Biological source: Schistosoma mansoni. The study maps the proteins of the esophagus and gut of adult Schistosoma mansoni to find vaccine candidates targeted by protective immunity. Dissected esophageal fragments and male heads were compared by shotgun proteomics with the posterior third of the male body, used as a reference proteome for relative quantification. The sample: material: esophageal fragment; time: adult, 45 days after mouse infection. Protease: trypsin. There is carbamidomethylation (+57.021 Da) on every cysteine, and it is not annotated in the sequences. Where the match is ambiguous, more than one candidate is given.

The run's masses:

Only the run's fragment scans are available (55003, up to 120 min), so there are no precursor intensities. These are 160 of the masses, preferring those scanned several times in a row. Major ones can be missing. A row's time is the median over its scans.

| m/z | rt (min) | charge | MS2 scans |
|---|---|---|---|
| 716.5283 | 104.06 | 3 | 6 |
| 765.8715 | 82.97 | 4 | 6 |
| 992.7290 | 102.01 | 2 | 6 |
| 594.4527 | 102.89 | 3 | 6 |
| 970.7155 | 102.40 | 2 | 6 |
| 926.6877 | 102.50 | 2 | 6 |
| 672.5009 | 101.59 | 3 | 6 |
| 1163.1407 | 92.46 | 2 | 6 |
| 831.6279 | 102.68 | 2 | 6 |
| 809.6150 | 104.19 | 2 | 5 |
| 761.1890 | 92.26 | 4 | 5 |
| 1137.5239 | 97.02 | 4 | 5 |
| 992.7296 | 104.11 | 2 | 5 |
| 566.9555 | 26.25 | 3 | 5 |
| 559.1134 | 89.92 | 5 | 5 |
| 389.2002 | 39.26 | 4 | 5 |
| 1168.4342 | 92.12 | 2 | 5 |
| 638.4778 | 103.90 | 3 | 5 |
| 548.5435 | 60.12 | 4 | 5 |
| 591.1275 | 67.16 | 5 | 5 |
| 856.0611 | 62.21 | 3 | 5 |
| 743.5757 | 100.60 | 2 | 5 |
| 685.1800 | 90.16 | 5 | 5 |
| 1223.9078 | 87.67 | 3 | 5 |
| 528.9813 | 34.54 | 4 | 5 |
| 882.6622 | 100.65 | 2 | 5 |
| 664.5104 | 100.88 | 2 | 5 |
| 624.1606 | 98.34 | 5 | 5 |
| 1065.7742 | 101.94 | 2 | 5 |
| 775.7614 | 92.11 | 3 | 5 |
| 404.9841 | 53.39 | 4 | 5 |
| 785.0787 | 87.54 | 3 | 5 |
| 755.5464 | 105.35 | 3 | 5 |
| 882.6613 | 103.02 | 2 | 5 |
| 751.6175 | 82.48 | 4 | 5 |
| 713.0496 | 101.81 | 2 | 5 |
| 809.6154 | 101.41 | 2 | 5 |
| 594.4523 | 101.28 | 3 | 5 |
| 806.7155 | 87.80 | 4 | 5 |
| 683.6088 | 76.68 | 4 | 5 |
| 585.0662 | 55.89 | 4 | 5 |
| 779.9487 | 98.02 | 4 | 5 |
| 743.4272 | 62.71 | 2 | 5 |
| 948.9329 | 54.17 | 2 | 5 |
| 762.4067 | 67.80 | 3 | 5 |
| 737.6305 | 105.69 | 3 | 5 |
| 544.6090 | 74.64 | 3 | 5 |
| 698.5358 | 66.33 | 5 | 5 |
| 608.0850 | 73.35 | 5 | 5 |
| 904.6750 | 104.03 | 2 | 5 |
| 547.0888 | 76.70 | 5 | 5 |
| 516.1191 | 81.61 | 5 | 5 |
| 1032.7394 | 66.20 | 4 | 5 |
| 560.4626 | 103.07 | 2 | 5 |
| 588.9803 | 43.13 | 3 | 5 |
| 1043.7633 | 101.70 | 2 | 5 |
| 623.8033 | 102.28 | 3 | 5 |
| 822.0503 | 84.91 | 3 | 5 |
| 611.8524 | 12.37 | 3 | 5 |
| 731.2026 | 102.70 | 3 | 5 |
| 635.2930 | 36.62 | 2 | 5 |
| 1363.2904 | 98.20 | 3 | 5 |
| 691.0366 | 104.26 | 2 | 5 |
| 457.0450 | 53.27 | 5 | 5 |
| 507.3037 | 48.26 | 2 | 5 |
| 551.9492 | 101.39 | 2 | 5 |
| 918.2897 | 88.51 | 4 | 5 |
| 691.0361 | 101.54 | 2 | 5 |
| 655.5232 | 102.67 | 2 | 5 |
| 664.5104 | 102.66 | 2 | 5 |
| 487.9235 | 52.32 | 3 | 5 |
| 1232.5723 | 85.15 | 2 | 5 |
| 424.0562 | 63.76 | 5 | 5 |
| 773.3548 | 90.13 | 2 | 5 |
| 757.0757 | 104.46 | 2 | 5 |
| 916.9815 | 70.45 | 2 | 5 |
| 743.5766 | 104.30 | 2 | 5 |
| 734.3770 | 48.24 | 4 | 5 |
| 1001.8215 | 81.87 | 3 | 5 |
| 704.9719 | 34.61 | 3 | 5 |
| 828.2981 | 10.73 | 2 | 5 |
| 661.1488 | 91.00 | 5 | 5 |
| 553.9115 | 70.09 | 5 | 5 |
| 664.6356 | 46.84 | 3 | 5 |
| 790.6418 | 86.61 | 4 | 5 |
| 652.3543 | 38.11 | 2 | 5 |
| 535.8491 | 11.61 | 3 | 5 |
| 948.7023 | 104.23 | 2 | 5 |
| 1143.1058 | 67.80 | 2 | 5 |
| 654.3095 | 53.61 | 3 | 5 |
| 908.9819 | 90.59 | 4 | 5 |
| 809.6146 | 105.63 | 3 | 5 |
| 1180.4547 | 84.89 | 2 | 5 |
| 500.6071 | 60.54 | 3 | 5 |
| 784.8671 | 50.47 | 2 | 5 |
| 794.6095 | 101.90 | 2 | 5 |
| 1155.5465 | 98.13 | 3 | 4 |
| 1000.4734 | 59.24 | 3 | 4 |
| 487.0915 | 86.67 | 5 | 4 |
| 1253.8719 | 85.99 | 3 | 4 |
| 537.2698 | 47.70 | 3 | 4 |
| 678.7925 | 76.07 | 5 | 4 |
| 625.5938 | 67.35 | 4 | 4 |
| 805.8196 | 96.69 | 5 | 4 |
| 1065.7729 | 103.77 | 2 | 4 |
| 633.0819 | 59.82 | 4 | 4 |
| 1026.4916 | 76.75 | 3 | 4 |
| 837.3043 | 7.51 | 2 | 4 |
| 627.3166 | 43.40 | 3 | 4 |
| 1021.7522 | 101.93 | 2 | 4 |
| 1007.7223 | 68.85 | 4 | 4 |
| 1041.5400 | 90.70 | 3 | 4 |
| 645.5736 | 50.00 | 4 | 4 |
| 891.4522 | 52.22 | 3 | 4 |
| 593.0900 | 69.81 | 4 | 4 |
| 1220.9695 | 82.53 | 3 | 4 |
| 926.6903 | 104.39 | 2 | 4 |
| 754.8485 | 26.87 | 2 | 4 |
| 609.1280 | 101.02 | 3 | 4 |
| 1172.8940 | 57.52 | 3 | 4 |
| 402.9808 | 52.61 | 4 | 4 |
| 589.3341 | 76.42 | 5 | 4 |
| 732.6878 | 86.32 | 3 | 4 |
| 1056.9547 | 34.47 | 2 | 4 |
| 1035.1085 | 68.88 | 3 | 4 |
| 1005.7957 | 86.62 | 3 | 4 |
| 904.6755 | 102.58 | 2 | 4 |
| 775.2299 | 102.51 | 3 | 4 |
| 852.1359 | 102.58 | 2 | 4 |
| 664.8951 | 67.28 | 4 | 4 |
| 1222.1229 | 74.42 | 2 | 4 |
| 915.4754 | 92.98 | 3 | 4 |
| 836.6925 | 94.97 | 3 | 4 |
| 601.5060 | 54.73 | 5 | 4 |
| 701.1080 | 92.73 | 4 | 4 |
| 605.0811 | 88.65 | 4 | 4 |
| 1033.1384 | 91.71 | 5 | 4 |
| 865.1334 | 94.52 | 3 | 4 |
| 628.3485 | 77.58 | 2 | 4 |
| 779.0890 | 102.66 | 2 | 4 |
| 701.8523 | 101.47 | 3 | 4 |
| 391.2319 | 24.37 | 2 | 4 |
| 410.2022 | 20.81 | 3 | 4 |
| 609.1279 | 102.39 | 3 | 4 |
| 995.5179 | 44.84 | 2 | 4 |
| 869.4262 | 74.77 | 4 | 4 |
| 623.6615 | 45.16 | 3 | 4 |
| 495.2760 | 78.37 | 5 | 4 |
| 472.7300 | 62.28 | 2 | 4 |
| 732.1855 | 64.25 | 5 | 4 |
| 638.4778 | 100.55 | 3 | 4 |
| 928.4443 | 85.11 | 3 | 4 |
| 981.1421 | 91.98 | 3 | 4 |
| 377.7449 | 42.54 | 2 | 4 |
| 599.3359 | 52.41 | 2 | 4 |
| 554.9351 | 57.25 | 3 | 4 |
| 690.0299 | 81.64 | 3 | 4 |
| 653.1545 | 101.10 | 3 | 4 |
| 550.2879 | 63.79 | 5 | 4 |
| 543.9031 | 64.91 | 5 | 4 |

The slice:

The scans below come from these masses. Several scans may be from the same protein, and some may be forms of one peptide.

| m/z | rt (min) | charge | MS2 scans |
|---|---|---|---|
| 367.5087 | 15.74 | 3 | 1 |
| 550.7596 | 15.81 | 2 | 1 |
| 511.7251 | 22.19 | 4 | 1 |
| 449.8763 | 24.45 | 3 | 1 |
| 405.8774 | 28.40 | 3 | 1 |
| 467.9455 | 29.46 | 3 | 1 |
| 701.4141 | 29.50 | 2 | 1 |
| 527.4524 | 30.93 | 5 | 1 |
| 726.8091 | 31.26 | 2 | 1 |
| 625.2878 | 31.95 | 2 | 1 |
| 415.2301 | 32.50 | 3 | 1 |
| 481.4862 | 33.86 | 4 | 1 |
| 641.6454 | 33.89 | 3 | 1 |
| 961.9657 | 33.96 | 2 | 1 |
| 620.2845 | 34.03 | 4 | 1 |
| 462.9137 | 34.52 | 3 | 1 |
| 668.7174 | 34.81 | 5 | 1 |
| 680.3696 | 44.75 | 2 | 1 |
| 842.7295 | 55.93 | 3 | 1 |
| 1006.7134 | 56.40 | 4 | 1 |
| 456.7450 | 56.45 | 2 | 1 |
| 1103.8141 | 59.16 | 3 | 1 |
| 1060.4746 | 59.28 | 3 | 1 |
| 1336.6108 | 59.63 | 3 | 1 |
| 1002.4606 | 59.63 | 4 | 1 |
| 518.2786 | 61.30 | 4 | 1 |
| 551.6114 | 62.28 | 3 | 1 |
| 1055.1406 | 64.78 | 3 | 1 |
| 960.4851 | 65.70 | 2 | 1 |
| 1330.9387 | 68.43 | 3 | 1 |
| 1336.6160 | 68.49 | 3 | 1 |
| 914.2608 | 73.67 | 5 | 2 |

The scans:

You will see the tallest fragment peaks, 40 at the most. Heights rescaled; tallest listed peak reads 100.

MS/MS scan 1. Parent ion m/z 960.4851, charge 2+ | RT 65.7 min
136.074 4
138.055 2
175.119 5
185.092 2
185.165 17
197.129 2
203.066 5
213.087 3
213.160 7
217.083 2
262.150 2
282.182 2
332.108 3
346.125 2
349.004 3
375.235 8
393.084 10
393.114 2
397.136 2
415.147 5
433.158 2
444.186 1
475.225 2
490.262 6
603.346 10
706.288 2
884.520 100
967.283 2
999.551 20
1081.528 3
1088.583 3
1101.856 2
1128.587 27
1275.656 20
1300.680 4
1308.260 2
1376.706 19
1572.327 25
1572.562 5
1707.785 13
Explained peaks:
175.119,y1
262.150,y2
375.235,y3
490.262,y4
603.346,y5
884.520,y8
999.551,y9
1128.587,y10
1275.656,y11
1376.706,y12
213.160,b2
282.182,b3-H2O
185.165,a2
185.092,internal DP-CO
203.066,internal SD
213.087,internal DP
332.108,internal SDE
346.125,internal DET
433.158,internal SDET
What it could be:
1) LVSDETFEDPAILDISR (almost certain)

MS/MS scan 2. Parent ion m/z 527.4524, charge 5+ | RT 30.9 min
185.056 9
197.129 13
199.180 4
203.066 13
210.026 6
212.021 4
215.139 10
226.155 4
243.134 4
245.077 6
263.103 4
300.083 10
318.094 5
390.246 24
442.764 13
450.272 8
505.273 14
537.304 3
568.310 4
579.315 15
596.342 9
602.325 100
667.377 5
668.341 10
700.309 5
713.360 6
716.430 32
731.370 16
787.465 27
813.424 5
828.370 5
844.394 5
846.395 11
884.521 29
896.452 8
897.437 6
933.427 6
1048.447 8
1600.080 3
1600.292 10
Explained peaks:
390.246,y3
505.273,y4
602.325,y5
731.370,y6
846.395,y7
933.427,y8
1048.447,y9
243.134,b2
897.437,b8
713.360,y6-H2O
450.272,b4-H2O
579.315,b5-H2O
215.139,a2
185.056,internal DS-H2O
203.066,internal DS
226.155,internal KP
245.077,internal DE
263.103,internal FD
300.083,internal DSD-H2O
318.094,internal DSD
What it could be:
1) EIKPEQDGKLENGFDSDEPDSKR (highly likely)

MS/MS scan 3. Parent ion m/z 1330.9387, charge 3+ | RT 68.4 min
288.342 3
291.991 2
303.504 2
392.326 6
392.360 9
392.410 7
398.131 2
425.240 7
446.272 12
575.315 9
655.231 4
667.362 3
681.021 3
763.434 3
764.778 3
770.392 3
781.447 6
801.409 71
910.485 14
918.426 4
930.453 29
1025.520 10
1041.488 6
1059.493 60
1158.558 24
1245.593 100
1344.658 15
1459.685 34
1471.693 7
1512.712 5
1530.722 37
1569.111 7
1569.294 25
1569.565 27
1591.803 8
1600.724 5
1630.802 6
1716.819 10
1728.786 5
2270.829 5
Explained peaks:
446.272,y4
575.315,y5
801.409,y7
930.453,y8
1059.493,y9
1158.558,y10
1245.593,y11
1344.658,y12
1459.685,y13
1530.722,y14
1716.819,y16
425.240,b4
781.447,b7
910.485,b8
1025.520,b9
1471.693,b13
1600.724,b14
1728.786,b15
1041.488,y9-H2O
1512.712,y14-H2O
763.434,b7-H2O
What it could be:
1) [Gln->pyro-Glu]-QLTVEKVEDESMVEQQDGDMSVADVSVEEPEESIAR (almost certain)

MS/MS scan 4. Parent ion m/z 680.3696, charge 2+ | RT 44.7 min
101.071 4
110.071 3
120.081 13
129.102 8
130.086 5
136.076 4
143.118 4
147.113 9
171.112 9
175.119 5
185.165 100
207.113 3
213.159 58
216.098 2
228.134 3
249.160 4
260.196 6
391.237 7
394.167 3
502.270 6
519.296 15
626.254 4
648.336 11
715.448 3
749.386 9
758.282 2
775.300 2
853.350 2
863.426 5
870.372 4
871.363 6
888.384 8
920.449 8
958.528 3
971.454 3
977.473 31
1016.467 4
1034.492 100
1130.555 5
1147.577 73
Explained peaks:
147.113,y1
260.196,y2
391.237,y3
519.296,y4
648.336,y5
749.386,y6
863.426,y7
920.449,y8
977.473,y9
1034.492,y10
1147.577,y11
213.159,b2
129.102,y1-H2O
130.086,y1-NH3
502.270,y4-NH3
1130.555,y11-NH3
185.165,a2
143.118,internal LG-CO
171.112,internal LG
216.098,internal NT
228.134,internal LGG
101.071,Q immonium
What it could be:
1) IVLGGGNTEQMLK (almost certain)

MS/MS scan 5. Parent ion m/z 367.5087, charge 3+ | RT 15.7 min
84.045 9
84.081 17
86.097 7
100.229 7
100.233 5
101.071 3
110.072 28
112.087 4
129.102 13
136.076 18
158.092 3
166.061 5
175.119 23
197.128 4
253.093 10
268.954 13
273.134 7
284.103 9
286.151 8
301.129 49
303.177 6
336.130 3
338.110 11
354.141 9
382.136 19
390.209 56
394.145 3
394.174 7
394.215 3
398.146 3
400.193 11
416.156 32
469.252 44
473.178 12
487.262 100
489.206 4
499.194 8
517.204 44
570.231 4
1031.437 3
Explained peaks:
175.119,y1
303.177,y2
390.209,y3
487.262,y4
301.129,b2
416.156,b3
517.204,b4
158.092,y1-NH3
286.151,y2-NH3
469.252,y4-H2O
398.146,b3-H2O
499.194,b4-H2O
273.134,a2
489.206,a4
253.093,internal HD
336.130,internal HDT-H2O
354.141,internal HDT
84.045,Q-NH3 immonium
101.071,Q immonium
110.072,H immonium
112.087,R-NH3 immonium
136.076,Y immonium
What it could be:
1) YHDTPPSQR (almost certain)

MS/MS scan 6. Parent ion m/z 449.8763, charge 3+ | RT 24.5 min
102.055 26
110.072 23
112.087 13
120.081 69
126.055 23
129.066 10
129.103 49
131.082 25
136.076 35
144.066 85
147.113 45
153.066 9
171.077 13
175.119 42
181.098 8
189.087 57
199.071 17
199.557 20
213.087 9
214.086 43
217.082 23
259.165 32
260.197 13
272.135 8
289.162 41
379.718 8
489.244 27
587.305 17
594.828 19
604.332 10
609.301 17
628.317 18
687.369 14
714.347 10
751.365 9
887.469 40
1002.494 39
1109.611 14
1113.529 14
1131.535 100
Explained peaks:
175.119,y1
289.162,y2
489.244,y4
379.718,y6(2+)
887.469,y7
1002.494,y8
1131.535,y9
217.082,b2
272.135,y2-NH3
628.317,y5-NH3
1113.529,y9-H2O
199.071,b2-H2O
189.087,a2
102.055,E immonium
112.087,R-NH3 immonium
What it could be:
1) DTEDELRAENR (almost certain)

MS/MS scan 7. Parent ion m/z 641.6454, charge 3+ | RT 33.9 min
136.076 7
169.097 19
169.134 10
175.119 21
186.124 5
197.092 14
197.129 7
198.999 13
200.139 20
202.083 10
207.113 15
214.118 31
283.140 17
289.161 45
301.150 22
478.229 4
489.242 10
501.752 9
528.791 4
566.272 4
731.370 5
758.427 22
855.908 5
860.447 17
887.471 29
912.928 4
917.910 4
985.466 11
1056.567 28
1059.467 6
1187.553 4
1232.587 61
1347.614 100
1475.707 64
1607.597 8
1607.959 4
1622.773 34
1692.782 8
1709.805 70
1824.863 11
Against scan 6, this peptide measures about 575.31 Da heavier. The peaks in common include scan 6's y1, y2, y4 and y7.
Explained peaks:
175.119,y1
289.161,y2
489.242,y4
758.427,y6
887.471,y7
501.752,y8(2+)
566.272,y9(2+)
1232.587,y10
1347.614,y11
1475.707,y12
1622.773,y13
1709.805,y14
214.118,b2
301.150,b3
985.466,y8-NH3
1692.782,y14-NH3
197.092,b2-NH3
283.140,b3-H2O
186.124,a2
202.083,internal NS
478.229,internal SFKD
What it could be:
1) VNSFKDTEDELRAENR (almost certain)

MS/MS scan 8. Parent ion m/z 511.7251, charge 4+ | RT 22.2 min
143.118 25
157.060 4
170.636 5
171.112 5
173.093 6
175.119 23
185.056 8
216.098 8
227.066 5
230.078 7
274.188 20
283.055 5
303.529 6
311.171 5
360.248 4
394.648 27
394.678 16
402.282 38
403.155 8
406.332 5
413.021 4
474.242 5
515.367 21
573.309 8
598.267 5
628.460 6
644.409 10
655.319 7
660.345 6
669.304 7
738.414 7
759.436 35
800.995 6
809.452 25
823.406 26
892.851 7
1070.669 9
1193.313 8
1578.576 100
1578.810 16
Explained peaks:
175.119,y1
274.188,y2
402.282,y3
515.367,y4
644.409,y5
759.436,y6
230.078,b2
What it could be:
1) NDSQNGHCDEQDEIKVR (highly likely)
Looks chimeric with: AEYSVGNQR [z=2] - y4 474.242, y5 573.309, y6 660.345, y7 823.406

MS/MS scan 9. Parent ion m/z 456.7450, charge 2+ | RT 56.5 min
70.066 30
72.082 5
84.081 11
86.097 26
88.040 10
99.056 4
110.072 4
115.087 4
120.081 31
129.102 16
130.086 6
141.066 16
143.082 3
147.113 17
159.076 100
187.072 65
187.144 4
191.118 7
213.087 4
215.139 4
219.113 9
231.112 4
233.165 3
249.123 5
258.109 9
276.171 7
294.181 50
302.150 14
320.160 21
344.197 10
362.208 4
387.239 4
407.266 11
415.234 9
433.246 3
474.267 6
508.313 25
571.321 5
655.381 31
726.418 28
Explained peaks:
147.113,y1
294.181,y2
407.266,y3
508.313,y4
655.381,y5
726.418,y6
187.072,b2
258.109,b3
129.102,y1-H2O
130.086,y1-NH3
276.171,y2-H2O
88.040,a1
159.076,a2
115.087,internal AA-CO
143.082,internal AA
187.144,internal TI-CO
191.118,internal AF-CO
215.139,internal TI
219.113,internal AF
231.112,internal FT-H2O
249.123,internal FT
302.150,internal AFT-H2O
320.160,internal AFT
344.197,internal FTI-H2O
362.208,internal FTI
433.246,internal AFTI
84.081,K-NH3 immonium
86.097,L/I immonium
120.081,F immonium
What it could be:
1) DAAFTIFK (almost certain)

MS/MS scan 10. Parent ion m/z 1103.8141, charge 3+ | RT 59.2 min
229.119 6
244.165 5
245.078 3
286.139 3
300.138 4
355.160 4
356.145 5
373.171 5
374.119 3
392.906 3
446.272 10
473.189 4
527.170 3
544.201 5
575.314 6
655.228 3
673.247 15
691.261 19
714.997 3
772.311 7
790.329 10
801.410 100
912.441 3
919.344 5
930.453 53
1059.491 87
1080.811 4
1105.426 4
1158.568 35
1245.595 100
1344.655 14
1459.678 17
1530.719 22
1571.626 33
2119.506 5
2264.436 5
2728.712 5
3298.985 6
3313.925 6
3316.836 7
Against scan 3, this peptide measures about 681.37 Da lighter. Recurring here: that scan's y7, y8, y9, y10, y11, y12, y13 and y14. Moved by the same mass: scan 3's b8 to 229.119 (b2 here), b13 to 790.329 (b7 here).
Explained peaks:
446.272,y4
575.314,y5
801.410,y7
930.453,y8
1059.491,y9
1158.568,y10
1245.595,y11
1344.655,y12
1459.678,y13
1530.719,y14
229.119,b2
473.189,b4
691.261,b6
790.329,b7
912.441,y8-H2O
673.247,b6-H2O
772.311,b7-H2O
245.078,internal ED
286.139,internal VAD
356.145,internal EEP
373.171,internal SVAD
374.119,internal EDE
What it could be:
1) VEDESMVEQQDGDMSVADVSVEEPEESIAR (highly likely)

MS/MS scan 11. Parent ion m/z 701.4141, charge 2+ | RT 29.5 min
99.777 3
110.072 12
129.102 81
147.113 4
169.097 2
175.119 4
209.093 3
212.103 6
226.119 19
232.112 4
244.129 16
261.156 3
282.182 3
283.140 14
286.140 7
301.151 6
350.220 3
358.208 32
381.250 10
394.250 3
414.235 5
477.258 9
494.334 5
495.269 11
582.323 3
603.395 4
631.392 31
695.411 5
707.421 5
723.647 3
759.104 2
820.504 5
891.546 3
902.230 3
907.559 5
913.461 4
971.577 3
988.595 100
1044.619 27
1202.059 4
Explained peaks:
147.113,y1
261.156,y2
358.208,y3
495.269,y4
707.421,y6
820.504,y7
891.546,y8
988.595,y9
286.140,b3
414.235,b4
582.323,b6
695.411,b7
907.559,b9
1044.619,b10
129.102,y1-H2O
244.129,y2-NH3
477.258,y4-H2O
971.577,y9-NH3
169.097,internal PA
212.103,internal PN
282.182,internal PAI
301.151,internal GDK
350.220,internal VIH
381.250,internal PAIV
494.334,internal PAIVI
631.392,internal PAIVIH
110.072,H immonium
What it could be:
1) LGDKPAIVIHPNK (almost certain)

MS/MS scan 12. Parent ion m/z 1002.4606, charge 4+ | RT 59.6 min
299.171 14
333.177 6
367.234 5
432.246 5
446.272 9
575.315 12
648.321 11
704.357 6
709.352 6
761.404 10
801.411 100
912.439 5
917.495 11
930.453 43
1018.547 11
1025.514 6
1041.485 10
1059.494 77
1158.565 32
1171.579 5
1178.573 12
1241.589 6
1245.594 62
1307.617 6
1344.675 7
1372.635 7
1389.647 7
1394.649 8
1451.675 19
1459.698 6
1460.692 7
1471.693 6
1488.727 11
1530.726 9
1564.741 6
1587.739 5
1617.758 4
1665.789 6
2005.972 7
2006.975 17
Relative to scan 3, the neutral mass is about 16.02 Da heavier. Recurring here: that scan's y7, y8, y9, y10, y11, y12, y13 and y14.
Explained peaks:
446.272,y4
575.315,y5
704.357,y6
801.411,y7
930.453,y8
1059.494,y9
1158.565,y10
1245.594,y11
1344.675,y12
1459.698,y13
1530.726,y14
1025.514,b9
1241.589,b11
1372.635,b12
1471.693,b13
912.439,y8-H2O
1041.485,y9-H2O
333.177,b6-NH3(2+)
1460.692,y13 iso1
What it could be:
1) [Gln->pyro-Glu]-QLTVEKVEDESMVEQQDGDM[Oxidation]SVADVSVEEPEESIAR (highly likely)

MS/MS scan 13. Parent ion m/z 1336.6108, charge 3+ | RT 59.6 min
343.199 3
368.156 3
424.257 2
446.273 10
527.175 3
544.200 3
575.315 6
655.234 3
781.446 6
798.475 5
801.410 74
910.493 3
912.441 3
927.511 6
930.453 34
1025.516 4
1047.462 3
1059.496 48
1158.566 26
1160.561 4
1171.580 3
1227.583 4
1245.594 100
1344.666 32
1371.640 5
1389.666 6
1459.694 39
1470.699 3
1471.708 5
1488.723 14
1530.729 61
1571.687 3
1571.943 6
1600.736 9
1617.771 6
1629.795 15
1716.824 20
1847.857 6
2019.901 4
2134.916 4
Against scan 3, this peptide measures about 17.02 Da heavier. Shared peaks include that scan's y8, y9, y10, y11, y12, y13, y14 and y16. Shifted by that mass: scan 3's b7 to 798.475, b8 to 927.511, b13 to 1488.723, b14 to 1617.771.
Explained peaks:
446.273,y4
575.315,y5
801.410,y7
930.453,y8
1059.496,y9
1158.566,y10
1245.594,y11
1344.666,y12
1459.694,y13
1530.729,y14
1629.795,y15
1716.824,y16
1847.857,y17
2019.901,y19
343.199,b3
798.475,b7
927.511,b8
1171.580,b10
1389.666,b12
1488.723,b13
1617.771,b14
912.441,y8-H2O
1227.583,y11-H2O
424.257,b4-H2O
781.446,b7-NH3
910.493,b8-NH3
1025.516,b9-NH3
1371.640,b12-H2O
1470.699,b13-H2O
1471.708,b13-NH3
1600.736,b14-NH3
What it could be:
1) QLTVEKVEDESMVEQQDGDMSVADVSVEEPEESIAR (almost certain)

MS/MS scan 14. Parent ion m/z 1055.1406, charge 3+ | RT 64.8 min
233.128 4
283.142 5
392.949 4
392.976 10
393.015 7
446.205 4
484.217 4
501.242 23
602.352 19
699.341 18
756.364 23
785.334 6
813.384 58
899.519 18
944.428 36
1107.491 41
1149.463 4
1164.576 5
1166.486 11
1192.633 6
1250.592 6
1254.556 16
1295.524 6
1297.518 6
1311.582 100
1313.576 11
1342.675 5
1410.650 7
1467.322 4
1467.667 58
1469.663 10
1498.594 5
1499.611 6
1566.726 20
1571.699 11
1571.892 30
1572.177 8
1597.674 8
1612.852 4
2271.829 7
Explained peaks:
501.242,y4
699.341,y6
756.364,y7
813.384,y8
944.428,y9
1107.491,y10
1254.556,y11
1311.582,y12
1410.650,y13
1467.667,y14
1566.726,y15
283.142,b3
446.205,b4
1166.486,b14
1297.518,b15
1498.594,b18
1597.674,b19
484.217,y4-NH3
1149.463,b14-NH3
1499.611,b18 iso1
What it could be:
1) NAPYGGAGGGGSGYMGSGVVGVGFYMGGPTPNDR (highly likely)

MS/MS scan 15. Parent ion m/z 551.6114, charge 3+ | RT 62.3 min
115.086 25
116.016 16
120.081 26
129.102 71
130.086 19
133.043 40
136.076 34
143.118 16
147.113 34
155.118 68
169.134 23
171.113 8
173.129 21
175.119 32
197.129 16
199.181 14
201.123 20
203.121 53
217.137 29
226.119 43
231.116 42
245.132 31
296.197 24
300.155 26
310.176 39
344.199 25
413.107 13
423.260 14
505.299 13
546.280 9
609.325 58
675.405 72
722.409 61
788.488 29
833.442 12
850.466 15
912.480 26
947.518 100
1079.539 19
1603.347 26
Explained peaks:
147.113,y1
310.176,y2
423.260,y3
609.325,y5
722.409,y6
850.466,y7
947.518,y8
231.116,b2
344.199,b3
546.280,b5
129.102,y1-H2O
130.086,y1-NH3
833.442,y7-NH3
203.121,a2
143.118,internal LG-CO
171.113,internal LG
217.137,internal ML-CO
226.119,internal PQ
245.132,internal ML
300.155,internal LGE
133.043,C(cam) immonium
136.076,Y immonium
What it could be:
1) VMLMACPQLGELYK (almost certain)

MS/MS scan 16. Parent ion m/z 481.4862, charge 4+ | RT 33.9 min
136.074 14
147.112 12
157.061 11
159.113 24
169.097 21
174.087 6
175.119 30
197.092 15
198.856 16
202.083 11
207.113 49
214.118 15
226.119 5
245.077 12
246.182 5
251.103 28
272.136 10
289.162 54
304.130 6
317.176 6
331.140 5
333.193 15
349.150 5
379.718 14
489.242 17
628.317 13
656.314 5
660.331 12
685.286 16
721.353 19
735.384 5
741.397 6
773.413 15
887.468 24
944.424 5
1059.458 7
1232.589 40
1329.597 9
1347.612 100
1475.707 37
Same neutral mass as scan 7, at another charge and at about the same time. Shared peaks include scan 7's b2, y1, y2, y4, y7, y10, y11 and y12.
Explained peaks:
175.119,y1
289.162,y2
489.242,y4
379.718,y6(2+)
887.468,y7
1232.589,y10
1347.612,y11
1475.707,y12
214.118,b2
272.136,y2-NH3
628.317,y5-NH3
741.397,y6-NH3
1329.597,y11-H2O
197.092,b2-NH3
174.087,internal NS-CO
202.083,internal NS
245.077,internal ED
331.140,internal NSF-H2O
349.150,internal NSF
What it could be:
1) VNSFKDTEDELRAENR (almost certain)

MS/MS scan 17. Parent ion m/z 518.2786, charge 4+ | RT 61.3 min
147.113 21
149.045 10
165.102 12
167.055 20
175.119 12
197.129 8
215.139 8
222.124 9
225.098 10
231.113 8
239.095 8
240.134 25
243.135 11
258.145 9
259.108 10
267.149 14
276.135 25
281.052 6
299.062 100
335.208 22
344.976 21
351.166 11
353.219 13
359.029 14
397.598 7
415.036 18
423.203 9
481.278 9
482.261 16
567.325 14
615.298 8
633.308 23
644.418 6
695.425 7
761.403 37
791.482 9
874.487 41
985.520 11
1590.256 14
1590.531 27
Explained peaks:
147.113,y1
633.308,y5
761.403,y6
874.487,y7
258.145,y2-H2O
615.298,y5-H2O
985.520,y8-NH3
240.134,b2-NH3
353.219,b3-NH3
481.278,b4-H2O
482.261,b4-NH3
423.203,internal FQF
What it could be:
1) QKLEFQFFQIKDELEK (highly likely)

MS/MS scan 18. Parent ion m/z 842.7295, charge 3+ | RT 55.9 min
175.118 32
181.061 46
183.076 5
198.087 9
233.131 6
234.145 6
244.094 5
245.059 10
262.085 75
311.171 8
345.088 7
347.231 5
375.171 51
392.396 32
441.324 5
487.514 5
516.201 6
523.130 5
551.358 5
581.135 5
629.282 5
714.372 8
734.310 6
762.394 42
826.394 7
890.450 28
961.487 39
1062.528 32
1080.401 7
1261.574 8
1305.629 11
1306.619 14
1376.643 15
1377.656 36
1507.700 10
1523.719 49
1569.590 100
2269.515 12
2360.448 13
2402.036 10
Explained peaks:
175.118,y1
762.394,y6
890.450,y7
961.487,y8
1062.528,y9
1305.629,y11
1376.643,y12
1523.719,y13
262.085,b2
375.171,b3
198.087,b2-CH4SO
245.059,b2-NH3
311.171,b3-CH4SO
244.094,internal NE
516.201,internal FACH
What it could be:
1) NM[Oxidation]LLFACHFANETAQSCQLVR (almost certain)

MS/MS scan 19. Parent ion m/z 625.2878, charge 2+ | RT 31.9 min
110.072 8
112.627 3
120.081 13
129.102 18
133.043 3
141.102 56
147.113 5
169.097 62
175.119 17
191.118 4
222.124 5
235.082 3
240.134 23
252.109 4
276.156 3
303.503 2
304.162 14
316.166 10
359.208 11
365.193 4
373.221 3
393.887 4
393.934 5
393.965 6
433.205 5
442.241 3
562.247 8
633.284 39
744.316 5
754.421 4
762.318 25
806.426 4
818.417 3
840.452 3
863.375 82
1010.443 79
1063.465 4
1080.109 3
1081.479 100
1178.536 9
Explained peaks:
175.119,y1
304.162,y2
433.205,y3
562.247,y4
633.284,y5
863.375,y7
1010.443,y8
1081.479,y9
1178.536,y10
169.097,b2
240.134,b3
744.316,y6-H2O
1063.465,y9-H2O
222.124,b3-H2O
141.102,a2
316.166,internal PAF
120.081,F immonium
What it could be:
1) APAFTEAEEER (almost certain)

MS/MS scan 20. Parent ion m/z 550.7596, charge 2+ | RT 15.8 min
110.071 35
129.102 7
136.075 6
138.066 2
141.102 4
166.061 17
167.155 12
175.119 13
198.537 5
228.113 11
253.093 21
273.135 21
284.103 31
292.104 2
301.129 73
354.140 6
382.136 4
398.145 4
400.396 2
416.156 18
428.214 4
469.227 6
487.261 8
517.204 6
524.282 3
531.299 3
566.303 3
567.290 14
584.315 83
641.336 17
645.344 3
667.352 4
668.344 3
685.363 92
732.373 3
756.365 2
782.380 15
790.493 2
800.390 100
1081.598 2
The same neutral mass as scan 5, at another charge and at about the same time. Shared peaks include scan 5's b2, b3, b4, y1 and y4.
Explained peaks:
175.119,y1
487.261,y4
584.315,y5
685.363,y6
800.390,y7
469.227,y8(2+)
301.129,b2
416.156,b3
517.204,b4
566.303,y5-H2O
567.290,y5-NH3
667.352,y6-H2O
782.380,y7-H2O
398.145,b3-H2O
273.135,a2
253.093,internal HD
354.140,internal HDT
110.071,H immonium
136.075,Y immonium
What it could be:
1) YHDTPPSQR (almost certain)

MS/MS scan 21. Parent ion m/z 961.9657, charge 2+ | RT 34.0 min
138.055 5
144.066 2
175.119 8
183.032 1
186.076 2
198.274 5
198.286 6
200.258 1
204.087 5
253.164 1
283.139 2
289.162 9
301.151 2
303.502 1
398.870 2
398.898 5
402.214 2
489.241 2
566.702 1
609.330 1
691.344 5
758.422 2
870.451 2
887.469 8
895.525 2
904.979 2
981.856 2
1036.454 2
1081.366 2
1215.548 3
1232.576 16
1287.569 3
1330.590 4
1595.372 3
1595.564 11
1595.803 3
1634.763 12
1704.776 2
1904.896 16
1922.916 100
The same neutral mass as scan 16, at another charge and at about the same time. The peaks in common include scan 16's y1, y2, y4, y7 and y10.
Explained peaks:
175.119,y1
289.162,y2
489.241,y4
758.422,y6
887.469,y7
1232.576,y10
301.151,b3
691.344,b6
1036.454,b9
1634.763,b14
870.451,y7-NH3
1215.548,y10-NH3
1330.590,y11-NH3
283.139,b3-H2O
1922.916,parent
What it could be:
1) VNSFKDTEDELRAENR (highly likely)

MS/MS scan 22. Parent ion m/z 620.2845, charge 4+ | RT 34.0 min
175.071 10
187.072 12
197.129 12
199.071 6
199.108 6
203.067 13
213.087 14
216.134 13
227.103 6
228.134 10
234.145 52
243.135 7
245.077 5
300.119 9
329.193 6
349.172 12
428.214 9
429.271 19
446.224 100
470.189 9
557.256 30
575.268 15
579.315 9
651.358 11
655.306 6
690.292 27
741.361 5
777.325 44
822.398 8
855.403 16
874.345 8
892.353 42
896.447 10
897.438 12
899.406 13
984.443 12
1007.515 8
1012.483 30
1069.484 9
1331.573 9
Explained peaks:
234.145,y2
349.172,y3
446.224,y4
575.268,y5
690.292,y6
777.325,y7
892.353,y8
243.135,b2
897.438,b8
216.134,y2-H2O
428.214,y4-H2O
557.256,y5-H2O
874.345,y8-H2O
579.315,b5-H2O
822.398,b7-H2O
1007.515,b9-H2O
175.071,internal DS-CO
199.108,internal PE-CO
203.067,internal DS
213.087,internal PD
227.103,internal PE
245.077,internal EN[Deamidated]
300.119,internal PDS
470.189,internal PEQD
655.306,internal PEQDGK
What it could be:
1) EIKPEQDGKLEN[Deamidated]GFDSDEPDSK (highly likely)

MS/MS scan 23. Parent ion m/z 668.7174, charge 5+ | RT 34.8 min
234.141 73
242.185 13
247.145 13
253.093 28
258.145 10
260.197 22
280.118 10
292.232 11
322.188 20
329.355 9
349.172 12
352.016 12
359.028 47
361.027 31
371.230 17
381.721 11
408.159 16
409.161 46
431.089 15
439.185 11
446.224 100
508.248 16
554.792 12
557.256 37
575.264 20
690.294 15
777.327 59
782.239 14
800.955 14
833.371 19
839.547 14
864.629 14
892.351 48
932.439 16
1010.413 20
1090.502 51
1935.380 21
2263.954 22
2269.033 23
Relative to scan 22, the neutral mass is about 861.44 Da heavier. The peaks in common include that scan's y2, y3, y4, y5, y6, y7 and y8.
Explained peaks:
234.141,y2
349.172,y3
446.224,y4
575.264,y5
690.294,y6
777.327,y7
892.351,y8
322.188,b3
508.248,b5
557.256,y5-H2O
242.185,internal IK
253.093,internal HD
258.145,internal EK
371.230,internal KEI
What it could be:
1) AIHDAPEKEIKPEQDGKLEN[Deamidated]GFDSDEPDSK (more likely than not)
2) AIHDAPEKEIKPEQDGKLENGFDSDEPDSK as its M+1 isotope (less likely)

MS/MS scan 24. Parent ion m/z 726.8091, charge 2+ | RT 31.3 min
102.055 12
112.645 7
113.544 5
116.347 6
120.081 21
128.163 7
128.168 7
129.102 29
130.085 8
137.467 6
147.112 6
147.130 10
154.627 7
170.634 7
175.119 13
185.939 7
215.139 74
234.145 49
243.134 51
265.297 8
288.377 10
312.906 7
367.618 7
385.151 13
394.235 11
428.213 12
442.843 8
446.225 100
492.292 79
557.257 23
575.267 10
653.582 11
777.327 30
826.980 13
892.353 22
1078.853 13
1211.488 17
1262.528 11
Relative to scan 22, this peptide measures about 1025.51 Da lighter. Shared peaks include that scan's y2, y4, y5, y7 and y8.
Explained peaks:
147.112,y1
234.145,y2
446.225,y4
575.267,y5
777.327,y7
892.353,y8
243.134,b2
129.102,y1-H2O
130.085,y1-NH3
428.213,y4-H2O
557.257,y5-H2O
215.139,a2
102.055,E immonium
120.081,F immonium
What it could be:
1) LENGFDSDEPDSK (almost certain)

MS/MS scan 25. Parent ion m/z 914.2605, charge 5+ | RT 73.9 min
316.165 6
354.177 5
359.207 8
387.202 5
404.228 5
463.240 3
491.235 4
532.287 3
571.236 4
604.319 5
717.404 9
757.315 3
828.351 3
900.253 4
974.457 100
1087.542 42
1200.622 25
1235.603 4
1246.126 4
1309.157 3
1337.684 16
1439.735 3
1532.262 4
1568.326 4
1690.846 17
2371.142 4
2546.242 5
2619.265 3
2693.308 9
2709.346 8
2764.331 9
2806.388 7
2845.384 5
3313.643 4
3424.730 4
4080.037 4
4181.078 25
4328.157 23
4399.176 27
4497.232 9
Relative to scan 19, the neutral mass is about 3317.71 Da heavier. Moved by the same mass: scan 19's y7 to 4181.078 (y36 here), y8 to 4328.157 (y37 here), y9 to 4399.176 (y38 here).
Explained peaks:
404.228,y3
532.287,y4
974.457,y8
1087.542,y9
1200.622,y10
1337.684,y11
1690.846,y15
4080.037,y35
4181.078,y36
4328.157,y37
4399.176,y38
387.202,b4
2371.142,b21
1235.603,b22(2+)
2764.331,b24
359.207,a4
316.165,internal PAF
354.177,internal PNAA
491.235,internal PNAAH
571.236,internal PSEEQ
604.319,internal PNAAHL
757.315,internal PSEEQW
What it could be:
1) APAFTEAEEEREITSERPEVVVFFIPNAAHLIPSEEQWAK (highly likely)

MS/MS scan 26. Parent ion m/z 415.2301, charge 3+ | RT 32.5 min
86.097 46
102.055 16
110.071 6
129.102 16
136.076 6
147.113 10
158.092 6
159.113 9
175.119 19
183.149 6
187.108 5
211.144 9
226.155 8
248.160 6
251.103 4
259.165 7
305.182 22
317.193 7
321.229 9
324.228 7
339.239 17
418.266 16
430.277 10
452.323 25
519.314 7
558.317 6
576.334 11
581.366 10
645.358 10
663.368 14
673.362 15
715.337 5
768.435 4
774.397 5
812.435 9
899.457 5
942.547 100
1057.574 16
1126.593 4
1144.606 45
Explained peaks:
175.119,y1
317.193,y3
430.277,y4
673.362,y6
942.547,y8
1057.574,y9
1144.606,y10
187.108,b2
158.092,y1-NH3
812.435,y7-NH3
1126.593,y10-H2O
159.113,a2
86.097,L/I immonium
102.055,E immonium
What it could be:
1) VSDLRNELAAR (almost certain)

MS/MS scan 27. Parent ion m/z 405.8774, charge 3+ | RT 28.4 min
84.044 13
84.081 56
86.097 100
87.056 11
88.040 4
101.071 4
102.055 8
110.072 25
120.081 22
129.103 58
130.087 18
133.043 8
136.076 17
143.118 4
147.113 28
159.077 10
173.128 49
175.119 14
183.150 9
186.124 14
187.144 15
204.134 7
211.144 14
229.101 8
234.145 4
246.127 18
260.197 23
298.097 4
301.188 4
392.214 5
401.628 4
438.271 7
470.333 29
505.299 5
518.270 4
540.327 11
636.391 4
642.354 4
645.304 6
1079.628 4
Explained peaks:
147.113,y1
234.145,y2
392.214,y4
505.299,y5
642.354,y6
129.103,y1-H2O
130.087,y1-NH3
173.128,a2
84.081,K-NH3 immonium
86.097,L/I immonium
87.056,N immonium
110.072,H immonium
133.043,C(cam) immonium
What it could be:
1) SLNVCHLSASK (almost certain)

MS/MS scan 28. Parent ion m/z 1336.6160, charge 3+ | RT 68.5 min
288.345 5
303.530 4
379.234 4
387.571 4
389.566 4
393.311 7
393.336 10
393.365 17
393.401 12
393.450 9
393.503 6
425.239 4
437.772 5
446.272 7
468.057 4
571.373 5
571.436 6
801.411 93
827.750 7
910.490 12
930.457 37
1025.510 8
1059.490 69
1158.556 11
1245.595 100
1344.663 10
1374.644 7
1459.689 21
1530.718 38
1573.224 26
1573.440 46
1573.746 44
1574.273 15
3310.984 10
Same precursor as scan 13, but 9 min later. Shared peaks include that scan's y7, y8, y9, y10, y11, y12, y13 and y14.
Explained peaks:
446.272,y4
801.411,y7
930.457,y8
1059.490,y9
1158.556,y10
1245.595,y11
1344.663,y12
1459.689,y13
1530.718,y14
425.239,b4-NH3
910.490,b8-NH3
1025.510,b9-NH3
What it could be:
1) QLTVEKVEDESMVEQQDGDMSVADVSVEEPEESIAR (highly likely)

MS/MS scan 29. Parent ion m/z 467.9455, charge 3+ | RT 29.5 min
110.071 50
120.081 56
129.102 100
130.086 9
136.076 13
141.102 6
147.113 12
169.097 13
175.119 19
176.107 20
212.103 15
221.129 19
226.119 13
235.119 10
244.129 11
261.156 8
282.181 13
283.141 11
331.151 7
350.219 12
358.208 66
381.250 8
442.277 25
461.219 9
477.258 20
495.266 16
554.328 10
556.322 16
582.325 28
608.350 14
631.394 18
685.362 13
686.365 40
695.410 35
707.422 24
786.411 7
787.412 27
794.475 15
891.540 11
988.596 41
The same neutral mass as scan 11, in a different charge state and at about the same time. Shared peaks include that scan's b7, y1, y2, y3, y4, y6, y8 and y9.
Explained peaks:
147.113,y1
261.156,y2
358.208,y3
495.266,y4
608.350,y5
707.422,y6
891.540,y8
988.596,y9
582.325,b6
695.410,b7
794.475,b8
129.102,y1-H2O
130.086,y1-NH3
244.129,y2-NH3
477.258,y4-H2O
554.328,a6
282.181,internal PAI
350.219,internal VIH
381.250,internal PAIV
631.394,internal PAIVIH
110.071,H immonium
What it could be:
1) LGDKPAIVIHPNK (almost certain)
Looks chimeric with: FTENPGLR [z=2] - y1 175.119, y4 442.277, y5 556.322, y6 685.362, y7 786.411

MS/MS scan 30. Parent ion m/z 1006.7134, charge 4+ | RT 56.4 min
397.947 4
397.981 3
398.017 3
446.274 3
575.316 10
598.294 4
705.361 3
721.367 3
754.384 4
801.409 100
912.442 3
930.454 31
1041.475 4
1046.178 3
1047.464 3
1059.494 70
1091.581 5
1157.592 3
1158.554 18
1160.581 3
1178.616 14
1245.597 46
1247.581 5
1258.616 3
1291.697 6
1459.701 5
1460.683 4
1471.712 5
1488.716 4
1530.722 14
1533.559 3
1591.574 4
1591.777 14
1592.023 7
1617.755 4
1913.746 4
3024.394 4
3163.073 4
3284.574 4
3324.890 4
Against scan 28, the neutral mass is about 16.00 Da heavier. The peaks in common include that scan's y4, y7, y8, y9, y10, y11, y13 and y14.
Explained peaks:
446.274,y4
575.316,y5
801.409,y7
930.454,y8
1059.494,y9
1158.554,y10
1245.597,y11
1459.701,y13
1530.722,y14
1258.616,b11
1488.716,b13
1617.755,b14
912.442,y8-H2O
1041.475,y9-H2O
1471.712,b13-NH3
What it could be:
1) QLTVEKVEDESMVEQQDGDM[Oxidation]SVADVSVEEPEESIAR (highly likely)

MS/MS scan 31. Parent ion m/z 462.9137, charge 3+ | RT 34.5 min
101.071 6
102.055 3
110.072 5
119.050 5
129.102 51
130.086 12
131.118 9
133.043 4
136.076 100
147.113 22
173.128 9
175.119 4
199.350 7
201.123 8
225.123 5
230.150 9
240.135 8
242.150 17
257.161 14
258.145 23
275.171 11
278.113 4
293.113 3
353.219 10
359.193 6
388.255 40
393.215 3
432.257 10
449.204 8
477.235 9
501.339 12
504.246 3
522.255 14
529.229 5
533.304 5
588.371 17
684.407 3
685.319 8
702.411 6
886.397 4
Explained peaks:
147.113,y1
275.171,y2
388.255,y3
501.339,y4
588.371,y5
702.411,y6
230.150,b2
359.193,b3
522.255,b4
685.319,b5
886.397,b7
129.102,y1-H2O
130.086,y1-NH3
257.161,y2-H2O
258.145,y2-NH3
684.407,y6-H2O
504.246,b4-H2O
173.128,internal SI-CO
201.123,internal SI
242.150,internal LQ
278.113,internal YN
293.113,internal EY
101.071,Q immonium
102.055,E immonium
136.076,Y immonium
What it could be:
1) TKEYYNSILQK (almost certain)

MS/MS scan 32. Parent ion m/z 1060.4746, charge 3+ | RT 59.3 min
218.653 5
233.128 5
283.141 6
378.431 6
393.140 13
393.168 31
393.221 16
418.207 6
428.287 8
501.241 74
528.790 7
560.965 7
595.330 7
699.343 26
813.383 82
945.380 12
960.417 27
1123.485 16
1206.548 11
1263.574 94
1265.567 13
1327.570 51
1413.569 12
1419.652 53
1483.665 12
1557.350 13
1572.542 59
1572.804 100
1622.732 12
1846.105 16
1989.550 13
Relative to scan 14, the neutral mass is about 16.00 Da heavier. The peaks in common include that scan's b3, y4, y6 and y8. Moved by the same mass: scan 14's y9 to 960.417, y10 to 1123.485, y12 to 1327.570, y14 to 1483.665.
Explained peaks:
501.241,y4
699.343,y6
813.383,y8
960.417,y9
1123.485,y10
1327.570,y12
1483.665,y14
283.141,b3
1206.548,y11-CH4SO
1263.574,y12-CH4SO
What it could be:
1) NAPYGGAGGGGSGYMGSGVVGVGFYM[Oxidation]GGPTPNDR (about even)

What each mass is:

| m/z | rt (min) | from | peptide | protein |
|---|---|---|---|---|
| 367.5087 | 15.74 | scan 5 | YHDTPPSQR | Putative p30 dbc protein (G4VSY1) |
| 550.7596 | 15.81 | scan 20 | YHDTPPSQR | Putative p30 dbc protein (G4VSY1) |
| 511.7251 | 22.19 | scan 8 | NDSQNGHCDEQDEIKVR | Putative p30 dbc protein (G4VSY1) |
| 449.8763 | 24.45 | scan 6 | DTEDELRAENR | Putative p30 dbc protein (G4VSY1) |
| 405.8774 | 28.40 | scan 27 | SLNVCHLSASK | Uncharacterized protein (A0A5K4FAP2) |
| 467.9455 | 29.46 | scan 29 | LGDKPAIVIHPNK | Putative p30 dbc protein (G4VSY1) |
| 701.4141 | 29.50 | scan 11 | LGDKPAIVIHPNK | Putative p30 dbc protein (G4VSY1) |
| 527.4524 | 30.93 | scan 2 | EIKPEQDGKLENGFDSDEPDSKR | Putative p30 dbc protein (G4VSY1) |
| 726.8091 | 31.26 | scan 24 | LENGFDSDEPDSK | Putative p30 dbc protein (G4VSY1) |
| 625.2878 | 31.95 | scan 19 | APAFTEAEEER | Putative p30 dbc protein (G4VSY1) |
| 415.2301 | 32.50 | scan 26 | VSDLRNELAAR | Putative p30 dbc protein (G4VSY1) |
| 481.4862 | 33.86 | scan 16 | VNSFKDTEDELRAENR | Putative p30 dbc protein (G4VSY1) |
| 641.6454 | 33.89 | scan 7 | VNSFKDTEDELRAENR | Putative p30 dbc protein (G4VSY1) |
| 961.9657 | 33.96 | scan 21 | VNSFKDTEDELRAENR | Putative p30 dbc protein (G4VSY1) |
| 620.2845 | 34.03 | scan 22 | EIKPEQDGKLEN[Deamidated]GFDSDEPDSK | Putative p30 dbc protein (G4VSY1) |
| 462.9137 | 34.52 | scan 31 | TKEYYNSILQK | Putative p30 dbc protein (G4VSY1) |
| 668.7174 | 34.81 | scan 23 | AIHDAPEKEIKPEQDGKLEN[Deamidated]GFDSDEPDSK (uncertain) | Putative p30 dbc protein (G4VSY1) |
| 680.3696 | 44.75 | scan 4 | IVLGGGNTEQMLK | Putative p30 dbc protein (G4VSY1) |
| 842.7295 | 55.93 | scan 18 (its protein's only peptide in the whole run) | NM[Oxidation]LLFACHFANETAQSCQLVR | Mitochondrial pyruvate carrier (G4VPA2) (rests on one peptide) |
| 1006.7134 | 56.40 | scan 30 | QLTVEKVEDESMVEQQDGDM[Oxidation]SVADVSVEEPEESIAR | Putative p30 dbc protein (G4VSY1) |
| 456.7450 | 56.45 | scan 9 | DAAFTIFK | Putative p30 dbc protein (G4VSY1) |
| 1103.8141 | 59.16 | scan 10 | VEDESMVEQQDGDMSVADVSVEEPEESIAR | Putative p30 dbc protein (G4VSY1) |
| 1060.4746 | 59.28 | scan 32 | NAPYGGAGGGGSGYMGSGVVGVGFYM[Oxidation]GGPTPNDR (uncertain) | Putative p30 dbc protein (G4VSY1), if the peptide is right |
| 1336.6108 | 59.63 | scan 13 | QLTVEKVEDESMVEQQDGDMSVADVSVEEPEESIAR | Putative p30 dbc protein (G4VSY1) |
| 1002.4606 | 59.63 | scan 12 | [Gln->pyro-Glu]-QLTVEKVEDESMVEQQDGDM[Oxidation]SVADVSVEEPEESIAR | Putative p30 dbc protein (G4VSY1) |
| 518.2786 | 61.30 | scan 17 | QKLEFQFFQIKDELEK | Putative p30 dbc protein (G4VSY1) |
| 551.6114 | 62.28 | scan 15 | VMLMACPQLGELYK | Putative p30 dbc protein (G4VSY1) |
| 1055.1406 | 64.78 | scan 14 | NAPYGGAGGGGSGYMGSGVVGVGFYMGGPTPNDR | Putative p30 dbc protein (G4VSY1) |
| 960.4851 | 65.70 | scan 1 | LVSDETFEDPAILDISR | Uncharacterized protein (A0A5K4FAP2) |
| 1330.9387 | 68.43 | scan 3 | [Gln->pyro-Glu]-QLTVEKVEDESMVEQQDGDMSVADVSVEEPEESIAR | Putative p30 dbc protein (G4VSY1) |
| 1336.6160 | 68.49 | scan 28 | QLTVEKVEDESMVEQQDGDMSVADVSVEEPEESIAR | Putative p30 dbc protein (G4VSY1) |
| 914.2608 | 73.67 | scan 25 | APAFTEAEEEREITSERPEVVVFFIPNAAHLIPSEEQWAK | Putative p30 dbc protein (G4VSY1) |

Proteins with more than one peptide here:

- Scans 1 and 27: 2 peptides of Uncharacterized protein (A0A5K4FAP2). These scans cover residues 90-106 and 176-186 of its 1010 residues.
- Scans 2, 3, 4, 5, 6, 7, 8, 9, 10, 11, 12, 13, 14, 15, 16, 17, 19, 20, 21, 22, 23, 24, 25, 26, 28, 29, 30 and 31: 20 peptides of Putative p30 dbc protein (G4VSY1). These scans cover residues 8-41, 89-97, 201-214, 308-394, 412-422, 497-509, 555-593, 596-612, 726-738, 748-763 and 768-783 of its 880 residues. Scan 32 may belong here too.